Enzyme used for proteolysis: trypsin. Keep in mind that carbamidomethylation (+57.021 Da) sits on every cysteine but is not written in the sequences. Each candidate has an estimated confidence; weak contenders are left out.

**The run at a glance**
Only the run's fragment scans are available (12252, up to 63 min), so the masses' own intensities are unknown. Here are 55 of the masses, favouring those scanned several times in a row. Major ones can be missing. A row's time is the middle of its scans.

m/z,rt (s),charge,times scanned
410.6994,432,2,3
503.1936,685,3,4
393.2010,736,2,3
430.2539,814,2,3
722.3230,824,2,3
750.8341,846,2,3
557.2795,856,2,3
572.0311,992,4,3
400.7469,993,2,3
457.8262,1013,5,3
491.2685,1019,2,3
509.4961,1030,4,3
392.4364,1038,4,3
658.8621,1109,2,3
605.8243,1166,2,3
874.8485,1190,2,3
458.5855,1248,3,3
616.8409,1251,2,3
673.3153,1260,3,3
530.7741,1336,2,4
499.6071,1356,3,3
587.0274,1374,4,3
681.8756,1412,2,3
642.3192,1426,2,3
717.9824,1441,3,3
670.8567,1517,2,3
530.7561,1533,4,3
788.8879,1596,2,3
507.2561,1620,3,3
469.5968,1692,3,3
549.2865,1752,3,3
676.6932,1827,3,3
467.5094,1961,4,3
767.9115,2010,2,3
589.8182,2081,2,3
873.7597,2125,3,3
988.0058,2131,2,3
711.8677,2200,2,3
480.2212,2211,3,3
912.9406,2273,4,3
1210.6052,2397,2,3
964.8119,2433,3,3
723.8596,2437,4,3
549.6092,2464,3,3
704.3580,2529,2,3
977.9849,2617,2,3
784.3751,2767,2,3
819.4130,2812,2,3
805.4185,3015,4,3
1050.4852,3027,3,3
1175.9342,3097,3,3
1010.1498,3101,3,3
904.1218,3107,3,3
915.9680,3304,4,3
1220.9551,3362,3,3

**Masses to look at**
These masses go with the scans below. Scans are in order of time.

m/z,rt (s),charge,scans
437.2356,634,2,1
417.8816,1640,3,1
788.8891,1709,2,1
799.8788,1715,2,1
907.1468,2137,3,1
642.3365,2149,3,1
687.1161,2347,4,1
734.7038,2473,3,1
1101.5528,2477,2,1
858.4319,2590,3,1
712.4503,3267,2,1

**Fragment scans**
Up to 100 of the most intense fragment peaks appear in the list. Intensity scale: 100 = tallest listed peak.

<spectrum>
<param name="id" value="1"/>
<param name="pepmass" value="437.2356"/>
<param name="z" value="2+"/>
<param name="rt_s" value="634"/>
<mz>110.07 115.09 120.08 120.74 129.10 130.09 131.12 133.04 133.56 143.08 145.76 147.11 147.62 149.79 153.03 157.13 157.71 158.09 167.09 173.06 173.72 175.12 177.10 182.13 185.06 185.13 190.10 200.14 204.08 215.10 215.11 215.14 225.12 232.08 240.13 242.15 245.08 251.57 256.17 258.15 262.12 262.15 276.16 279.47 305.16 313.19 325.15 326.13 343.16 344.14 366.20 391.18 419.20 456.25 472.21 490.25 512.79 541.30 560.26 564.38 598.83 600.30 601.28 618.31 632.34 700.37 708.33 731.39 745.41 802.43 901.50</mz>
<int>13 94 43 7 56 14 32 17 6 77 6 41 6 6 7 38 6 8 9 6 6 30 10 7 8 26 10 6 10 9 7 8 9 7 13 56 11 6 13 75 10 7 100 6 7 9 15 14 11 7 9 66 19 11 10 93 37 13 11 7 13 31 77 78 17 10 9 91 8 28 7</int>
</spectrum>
Fragment annotation:
147.11	y_1 +K
276.16	y_2 +E
391.18	y_3 +D
490.25	y_4 +V
618.31	y_5 +Q
731.39	y_6 +L
366.20	y_6++
802.43	y_7 +A
143.08	b_2 +AA
256.17	b_3 +L
129.10	y_1-H2O
130.09	y_1-NH3
258.15	y_2-H2O
600.30	y_5-H2O
601.28	y_5-NH3
115.09	a_2
157.13	int AL-CO
185.13	int AL
215.10	int VD
242.15	int LQ
245.08	int DE
313.19	int ALQ
326.13	int VDE-H2O
343.16	int QVD
344.14	int VDE
456.25	int LQVD
472.21	int QVDE
Potential peptides:
#1 AALQVDEK (confident, 99%)

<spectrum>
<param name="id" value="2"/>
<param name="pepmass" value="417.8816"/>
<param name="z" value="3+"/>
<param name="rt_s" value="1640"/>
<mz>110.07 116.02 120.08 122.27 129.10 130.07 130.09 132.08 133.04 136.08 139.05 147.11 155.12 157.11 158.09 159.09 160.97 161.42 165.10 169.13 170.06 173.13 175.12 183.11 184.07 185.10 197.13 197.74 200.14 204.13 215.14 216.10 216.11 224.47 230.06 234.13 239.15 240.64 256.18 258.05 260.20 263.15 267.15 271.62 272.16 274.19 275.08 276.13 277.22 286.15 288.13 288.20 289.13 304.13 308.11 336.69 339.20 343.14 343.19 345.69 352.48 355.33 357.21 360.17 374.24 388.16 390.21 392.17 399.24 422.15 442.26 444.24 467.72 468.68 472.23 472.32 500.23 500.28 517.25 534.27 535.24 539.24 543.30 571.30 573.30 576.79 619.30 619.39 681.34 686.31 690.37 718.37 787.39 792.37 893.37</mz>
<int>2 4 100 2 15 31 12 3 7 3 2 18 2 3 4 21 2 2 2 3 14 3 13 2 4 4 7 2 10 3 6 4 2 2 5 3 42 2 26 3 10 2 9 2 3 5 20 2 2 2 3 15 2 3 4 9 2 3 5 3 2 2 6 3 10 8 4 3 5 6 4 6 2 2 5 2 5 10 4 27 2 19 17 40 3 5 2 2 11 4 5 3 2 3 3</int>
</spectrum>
Fragment annotation:
147.11	y_1 +K
260.20	y_2 +L
374.24	y_3 +N
534.27	y_4 +C
681.34	y_5 +F
576.79	y_8++ +RWE
256.18	b_2 +VR
442.26	b_3 +W
571.30	b_4 +E
286.15	b_4++
718.37	b_5 +F
129.10	y_1-H2O
130.09	y_1-NH3
357.21	y_3-NH3
517.25	y_4-NH3
792.37	y_6-H2O
239.15	b_2-NH3
120.08	b_2-NH3++
543.30	a_4
690.37	a_5
275.08	int CN
308.11	int FC
343.19	int RW
388.16	int CNL
422.15	int FCN
472.23	int RWE
535.24	int FCNL
619.30	int RWEF
133.04	imm(C(cam))
159.09	imm(W)
Potential peptides:
#1 VRWEFCNLK (confident, 99%)

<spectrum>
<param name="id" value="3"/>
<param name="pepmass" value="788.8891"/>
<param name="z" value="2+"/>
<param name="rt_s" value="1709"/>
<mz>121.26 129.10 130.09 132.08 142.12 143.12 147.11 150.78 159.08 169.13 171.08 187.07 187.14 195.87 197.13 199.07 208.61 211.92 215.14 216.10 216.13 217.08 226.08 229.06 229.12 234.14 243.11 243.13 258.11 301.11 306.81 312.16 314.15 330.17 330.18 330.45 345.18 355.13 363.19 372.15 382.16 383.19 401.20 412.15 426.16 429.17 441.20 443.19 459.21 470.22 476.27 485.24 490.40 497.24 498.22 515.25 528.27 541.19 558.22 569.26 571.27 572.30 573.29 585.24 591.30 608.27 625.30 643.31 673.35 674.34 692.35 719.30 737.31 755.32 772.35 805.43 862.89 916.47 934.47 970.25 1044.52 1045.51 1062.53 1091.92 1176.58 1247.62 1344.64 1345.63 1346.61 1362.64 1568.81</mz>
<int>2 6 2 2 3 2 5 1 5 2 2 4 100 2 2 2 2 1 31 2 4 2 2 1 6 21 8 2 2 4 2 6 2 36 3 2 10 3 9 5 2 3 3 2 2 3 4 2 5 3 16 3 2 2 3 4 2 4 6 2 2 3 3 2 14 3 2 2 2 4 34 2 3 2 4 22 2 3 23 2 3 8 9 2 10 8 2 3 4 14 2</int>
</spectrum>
Fragment annotation:
147.11	y_1 +K
234.14	y_2 +S
363.19	y_3 +E
476.27	y_4 +L
591.30	y_5 +D
692.35	y_6 +T
805.43	y_7 +I
934.47	y_8 +E
1062.53	y_9 +Q
1176.58	y_10 +N
1247.62	y_11 +A
1362.64	y_12 +D
215.14	b_2 +TL
330.17	b_3 +D
401.20	b_4 +A
515.25	b_5 +N
643.31	b_6 +Q
772.35	b_7 +E
129.10	y_1-H2O
130.09	y_1-NH3
216.13	y_2-H2O
345.18	y_3-H2O
573.29	y_5-H2O
674.34	y_6-H2O
916.47	y_8-H2O
1044.52	y_9-H2O
1045.51	y_9-NH3
197.13	b_2-H2O
312.16	b_3-H2O
383.19	b_4-H2O
497.24	b_5-H2O
498.22	b_5-NH3
625.30	b_6-H2O
755.32	b_7-NH3
187.14	a_2
159.08	int DA-CO
187.07	int DA
199.07	int TD-H2O
217.08	int TD
229.12	int LD
243.11	int NQ
243.13	int EI
258.11	int QE
301.11	int DAN
314.15	int ANQ
372.15	int NQE
429.17	int DANQ
443.19	int ANQE
459.21	int EITD
485.24	int NQEI
Potential peptides:
#1 TLDANQEITDLESK (confident, 99%)

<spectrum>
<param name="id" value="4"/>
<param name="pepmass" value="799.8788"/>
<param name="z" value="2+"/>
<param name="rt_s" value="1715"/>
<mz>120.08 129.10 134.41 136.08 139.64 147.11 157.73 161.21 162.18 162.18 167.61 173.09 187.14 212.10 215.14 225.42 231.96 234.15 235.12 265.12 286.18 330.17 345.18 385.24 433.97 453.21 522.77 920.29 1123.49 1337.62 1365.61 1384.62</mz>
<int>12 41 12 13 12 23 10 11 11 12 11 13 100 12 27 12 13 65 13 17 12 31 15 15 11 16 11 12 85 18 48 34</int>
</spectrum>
Fragment annotation:
147.11	y_1 +K
234.15	y_2 +S
1384.62	y_12
215.14	b_2 +TL
330.17	b_3 +D
1123.49	b_10
1365.61	b_12 +LE
129.10	y_1-H2O
345.18	y_3-H2O
187.14	a_2
1337.62	a_12
Potential peptides:
#1 TLDANQEITDLESK and a sodium ion in place of a proton (+21.982 Da), position not fixed by the fragments (possible, 40%)

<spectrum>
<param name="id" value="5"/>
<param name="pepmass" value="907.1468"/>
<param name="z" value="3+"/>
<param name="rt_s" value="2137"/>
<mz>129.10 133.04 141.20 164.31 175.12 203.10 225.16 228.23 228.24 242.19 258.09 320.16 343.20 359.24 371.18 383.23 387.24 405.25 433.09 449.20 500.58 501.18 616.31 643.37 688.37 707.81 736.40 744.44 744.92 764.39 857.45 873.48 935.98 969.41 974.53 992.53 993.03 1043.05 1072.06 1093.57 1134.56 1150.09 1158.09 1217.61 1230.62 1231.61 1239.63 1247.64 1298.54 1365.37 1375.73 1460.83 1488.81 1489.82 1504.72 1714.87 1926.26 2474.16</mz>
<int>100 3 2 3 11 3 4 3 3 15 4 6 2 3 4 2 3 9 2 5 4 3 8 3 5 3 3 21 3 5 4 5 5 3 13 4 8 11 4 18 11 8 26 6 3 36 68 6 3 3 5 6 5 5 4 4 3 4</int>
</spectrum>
Fragment annotation:
175.12	y_1 +R
359.24	y_3 +AL
744.44	y_7
873.48	y_8 +E
974.53	y_9 +T
1134.56	y_10 +C
1231.61	y_11 +P
616.31	y_11++
1504.72	y_13 +CL
1714.87	y_15 +PI
935.98	y_16++ +R
992.53	y_17++ +I
1043.05	y_18++ +T
1093.57	y_19++ +T
1158.09	y_20++ +E
1239.63	y_21++ +Y
242.19	b_2 +LK
405.25	b_3 +Y
1375.73	b_11
688.37	b_11++
744.92	b_12++ +L
1230.62	y_21-H2O++
225.16	b_2-NH3
387.24	b_3-H2O
203.10	int TT
258.09	int PC
371.18	int PIC
133.04	imm(C(cam))
993.03	y_17++ iso1
Potential peptides:
#1 LKYETTIRPICLPCTEGSIQALR (confident, 99%)

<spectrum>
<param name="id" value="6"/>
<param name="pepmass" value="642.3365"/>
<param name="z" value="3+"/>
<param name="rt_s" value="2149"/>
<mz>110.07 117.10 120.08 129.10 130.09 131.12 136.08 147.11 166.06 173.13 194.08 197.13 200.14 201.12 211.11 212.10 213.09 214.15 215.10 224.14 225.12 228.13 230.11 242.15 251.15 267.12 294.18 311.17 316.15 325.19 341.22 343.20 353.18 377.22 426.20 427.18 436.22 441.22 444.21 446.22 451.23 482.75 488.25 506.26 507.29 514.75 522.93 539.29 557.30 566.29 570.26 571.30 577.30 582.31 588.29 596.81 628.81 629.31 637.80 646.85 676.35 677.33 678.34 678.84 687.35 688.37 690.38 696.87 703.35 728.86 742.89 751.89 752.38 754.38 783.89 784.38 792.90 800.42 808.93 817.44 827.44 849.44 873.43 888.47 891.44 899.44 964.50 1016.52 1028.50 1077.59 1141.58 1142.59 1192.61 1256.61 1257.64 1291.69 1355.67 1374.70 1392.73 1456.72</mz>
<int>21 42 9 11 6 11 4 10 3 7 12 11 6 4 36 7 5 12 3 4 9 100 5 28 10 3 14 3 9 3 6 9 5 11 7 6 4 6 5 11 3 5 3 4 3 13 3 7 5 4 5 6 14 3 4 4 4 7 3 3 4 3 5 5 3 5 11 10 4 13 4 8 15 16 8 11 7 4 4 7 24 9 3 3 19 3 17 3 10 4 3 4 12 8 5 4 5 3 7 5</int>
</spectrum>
Fragment annotation:
147.11	y_1 +K
294.18	y_2 +F
441.22	y_3 +M(+15.99)
570.26	y_4 +E
754.38	y_6 +LA
891.44	y_7 +H
446.22	y_7++
1028.50	y_8 +H
514.75	y_8++
1141.58	y_9 +I
571.30	y_9++
1256.61	y_10 +D
628.81	y_10++
1355.67	y_11 +V
678.34	y_11++
1456.72	y_12 +T
728.86	y_12++
792.90	y_13++ +Q
849.44	y_14++ +I
228.13	b_2 +VQ
341.22	b_3 +I
742.89	b_13++
129.10	y_1-H2O
130.09	y_1-NH3
377.22	y_3-CH4SO
506.26	y_4-CH4SO
577.30	y_5-CH4SO
690.38	y_6-CH4SO
827.44	y_7-CH4SO
873.43	y_7-H2O
964.50	y_8-CH4SO
482.75	y_8-CH4SO++
1077.59	y_9-CH4SO
539.29	y_9-CH4SO++
1192.61	y_10-CH4SO
596.81	y_10-CH4SO++
1291.69	y_11-CH4SO
1392.73	y_12-CH4SO
696.87	y_12-CH4SO++
783.89	y_13-H2O++
784.38	y_13-NH3++
817.44	y_14-CH4SO++
211.11	b_2-NH3
200.14	a_2
173.13	int TV-CO
201.12	int TV
212.10	int QT-H2O
214.15	int QI-CO
215.10	int VD
230.11	int QT
242.15	int QI
251.15	int IH
316.15	int TVD
325.19	int IQT-H2O
343.20	int IQT
444.21	int QTVD
451.23	int HLAE
110.07	imm(H)
120.08	imm(F)
678.84	y_11++ iso1
1142.59	y_9 iso1
Potential peptides:
#1 VQIQTVDIHHLAEM(+15.99)FK (confident, 99%)

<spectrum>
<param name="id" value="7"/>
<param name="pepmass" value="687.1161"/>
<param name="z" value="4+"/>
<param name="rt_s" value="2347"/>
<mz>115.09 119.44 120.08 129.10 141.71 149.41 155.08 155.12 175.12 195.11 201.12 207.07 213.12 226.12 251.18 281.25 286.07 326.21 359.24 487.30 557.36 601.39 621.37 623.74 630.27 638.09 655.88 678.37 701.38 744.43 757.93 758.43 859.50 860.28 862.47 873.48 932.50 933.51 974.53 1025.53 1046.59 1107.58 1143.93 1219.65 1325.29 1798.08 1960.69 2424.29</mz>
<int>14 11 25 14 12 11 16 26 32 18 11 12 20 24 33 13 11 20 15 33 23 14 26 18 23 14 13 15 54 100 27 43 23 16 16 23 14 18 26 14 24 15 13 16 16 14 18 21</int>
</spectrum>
Fragment annotation:
175.12	y_1 +R
359.24	y_3 +AL
487.30	y_4 +Q
744.43	y_7 +GSI
873.48	y_8 +E
974.53	y_9 +T
621.37	b_10++
701.38	b_11++ +C
757.93	b_12++ +L
251.18	b_2-NH3
758.43	b_12++ iso1
Potential peptides:
#1 (+26.02)-LKYETTIRPICLPCTEGSIQALR (unlikely, 30%)

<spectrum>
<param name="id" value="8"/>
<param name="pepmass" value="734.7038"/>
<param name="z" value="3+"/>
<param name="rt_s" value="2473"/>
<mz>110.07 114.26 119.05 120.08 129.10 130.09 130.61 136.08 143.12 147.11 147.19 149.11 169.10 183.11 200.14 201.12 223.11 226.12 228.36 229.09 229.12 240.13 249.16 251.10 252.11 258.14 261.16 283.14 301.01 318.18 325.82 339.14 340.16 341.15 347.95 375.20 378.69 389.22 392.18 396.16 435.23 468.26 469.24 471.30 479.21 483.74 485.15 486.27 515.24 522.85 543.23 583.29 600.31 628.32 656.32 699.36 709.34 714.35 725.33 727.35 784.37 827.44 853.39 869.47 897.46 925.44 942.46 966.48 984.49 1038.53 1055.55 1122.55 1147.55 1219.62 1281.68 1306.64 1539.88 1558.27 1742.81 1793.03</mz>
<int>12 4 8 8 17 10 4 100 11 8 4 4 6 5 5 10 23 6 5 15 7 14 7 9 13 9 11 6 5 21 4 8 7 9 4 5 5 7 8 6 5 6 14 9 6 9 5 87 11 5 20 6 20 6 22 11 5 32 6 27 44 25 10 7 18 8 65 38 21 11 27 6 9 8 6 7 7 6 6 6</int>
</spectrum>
Fragment annotation:
147.11	y_1 +K
261.16	y_2 +N
318.18	y_3 +G
389.22	y_4 +A
486.27	y_5 +P
600.31	y_6 +N
714.35	y_7 +N
827.44	y_8 +L
942.46	y_9 +D
1055.55	y_10 +L
252.11	b_3 +GGH
339.14	b_4 +S
396.16	b_5 +G
543.23	b_6 +F
656.32	b_7 +L
727.35	b_8 +A
784.37	b_9 +G
897.46	b_10 +L
984.49	b_11 +S
1147.55	b_12 +Y
129.10	y_1-H2O
130.09	y_1-NH3
469.24	y_5-NH3
583.29	y_6-NH3
925.44	y_9-NH3
709.34	b_8-H2O
966.48	b_11-H2O
483.74	b_11-H2O++
515.24	a_6
628.32	a_7
699.36	a_8
869.47	a_10
169.10	int PA
183.11	int LS-H2O
201.12	int LS
223.11	int SY-CO
226.12	int PAG
229.09	int NN
229.12	int LD
240.13	int GLS-H2O
251.10	int SY
258.14	int GLS
283.14	int NPA
340.16	int NPAG
392.18	int YLD
479.21	int SYLD
110.07	imm(H)
120.08	imm(F)
136.08	imm(Y)
Potential peptides:
#1 GGHSGFLAGLSYLDLNNPAGNK (confident, 99%)

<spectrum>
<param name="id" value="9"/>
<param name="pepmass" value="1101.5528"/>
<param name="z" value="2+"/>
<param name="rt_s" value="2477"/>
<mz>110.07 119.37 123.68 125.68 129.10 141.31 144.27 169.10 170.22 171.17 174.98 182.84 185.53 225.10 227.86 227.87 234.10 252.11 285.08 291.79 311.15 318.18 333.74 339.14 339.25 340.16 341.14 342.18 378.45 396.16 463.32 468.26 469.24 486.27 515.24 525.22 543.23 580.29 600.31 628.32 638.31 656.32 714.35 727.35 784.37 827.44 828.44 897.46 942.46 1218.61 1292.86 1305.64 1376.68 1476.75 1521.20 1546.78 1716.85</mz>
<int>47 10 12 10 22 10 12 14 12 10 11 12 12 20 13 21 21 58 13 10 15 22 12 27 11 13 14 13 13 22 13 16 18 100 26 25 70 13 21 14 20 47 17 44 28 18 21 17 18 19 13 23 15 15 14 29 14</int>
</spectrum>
The same neutral mass as scan 8, in a different charge state and at about the same time. The peaks in common include scan 8's b_9, b_10, y_3, y_5, y_6, y_7, y_8 and y_9.
Fragment annotation:
318.18	y_3 +GNK
486.27	y_5 +PA
600.31	y_6 +N
714.35	y_7 +N
827.44	y_8 +L
942.46	y_9 +D
1218.61	y_11 +YL
1305.64	y_12 +S
1546.78	y_15 +AGL
252.11	b_3 +GGH
339.14	b_4 +S
396.16	b_5 +G
543.23	b_6 +F
656.32	b_7 +L
727.35	b_8 +A
784.37	b_9 +G
897.46	b_10 +L
1716.85	b_17
129.10	y_1-H2O
469.24	y_5-NH3
234.10	b_3-H2O
525.22	b_6-H2O
638.31	b_7-H2O
311.15	a_4
515.24	a_6
628.32	a_7
169.10	int PA
225.10	int HS
340.16	int NPAG
342.18	int LNN
110.07	imm(H)
Potential peptides:
#1 GGHSGFLAGLSYLDLNNPAGNK (confident, 99%)

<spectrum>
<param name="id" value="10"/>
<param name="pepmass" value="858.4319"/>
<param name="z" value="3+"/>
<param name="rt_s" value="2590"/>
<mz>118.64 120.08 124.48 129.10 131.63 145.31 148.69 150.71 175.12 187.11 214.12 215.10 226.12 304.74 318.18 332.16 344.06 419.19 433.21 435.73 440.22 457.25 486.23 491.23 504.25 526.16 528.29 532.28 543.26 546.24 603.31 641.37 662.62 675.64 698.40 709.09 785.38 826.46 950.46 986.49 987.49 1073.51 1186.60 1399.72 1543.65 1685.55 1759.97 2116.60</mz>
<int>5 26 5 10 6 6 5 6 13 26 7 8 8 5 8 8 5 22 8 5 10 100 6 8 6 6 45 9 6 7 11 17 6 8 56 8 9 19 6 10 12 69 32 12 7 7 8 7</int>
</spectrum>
Fragment annotation:
175.12	y_1 +R
457.25	y_4 +PQG
528.29	y_5 +A
641.37	y_6 +L
698.40	y_7 +G
826.46	y_8 +Q
986.49	y_9 +C
1073.51	y_10 +S
1186.60	y_11 +I
1399.72	y_13 +NV
215.10	b_2 +DV
419.19	b_4 +FG
532.28	b_5 +L
603.31	b_6 +A
440.22	y_4-NH3
187.11	a_2
214.12	int NV
226.12	int PQ
318.18	int FGL
120.08	imm(F)
987.49	y_9 iso1
Potential peptides:
#1 DVFGLAAGSDQLNVISCQGLAPQGR (confident, 99%)

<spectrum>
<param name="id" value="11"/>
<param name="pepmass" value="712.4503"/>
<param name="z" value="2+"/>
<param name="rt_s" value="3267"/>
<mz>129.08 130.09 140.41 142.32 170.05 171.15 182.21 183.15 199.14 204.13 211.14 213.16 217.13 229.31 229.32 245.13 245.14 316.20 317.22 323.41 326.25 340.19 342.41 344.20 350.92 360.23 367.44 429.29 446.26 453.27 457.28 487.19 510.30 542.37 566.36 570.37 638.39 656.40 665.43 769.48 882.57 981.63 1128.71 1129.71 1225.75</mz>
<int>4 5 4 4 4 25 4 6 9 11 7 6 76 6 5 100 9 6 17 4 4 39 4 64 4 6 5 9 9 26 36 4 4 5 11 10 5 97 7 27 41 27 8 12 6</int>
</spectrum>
Fragment annotation:
204.13	y_2 +GK
317.22	y_3 +I
446.26	y_4 +E
656.40	y_6 +PL
769.48	y_7 +L
882.57	y_8 +L
981.63	y_9 +V
1128.71	y_10 +F
1225.75	y_11 +P
199.14	b_2 +VV
130.09	y_1-NH3
638.39	y_6-H2O
171.15	a_2
326.25	int VLL
340.19	int PLE
344.20	int VPF
360.23	int FVL
453.27	int LPLE
457.28	int PFVL
570.37	int PFVLL
1129.71	y_10 iso1
Potential peptides:
#1 VVPFVLLPLEIGK (confident, 99%)

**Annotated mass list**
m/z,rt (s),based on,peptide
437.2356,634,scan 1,AALQVDEK
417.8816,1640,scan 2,VRWEFCNLK
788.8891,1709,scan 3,TLDANQEITDLESK
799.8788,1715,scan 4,TLDANQEITDLESK with a sodium ion in place of a proton (+21.982 Da) (unlocalised) (only a guess)
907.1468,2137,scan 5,LKYETTIRPICLPCTEGSIQALR
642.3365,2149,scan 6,VQIQTVDIHHLAEM(+15.99)FK
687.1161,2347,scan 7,(+26.02)-LKYETTIRPICLPCTEGSIQALR (only a guess)
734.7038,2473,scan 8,GGHSGFLAGLSYLDLNNPAGNK
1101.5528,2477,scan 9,GGHSGFLAGLSYLDLNNPAGNK
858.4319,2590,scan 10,DVFGLAAGSDQLNVISCQGLAPQGR
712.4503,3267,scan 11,VVPFVLLPLEIGK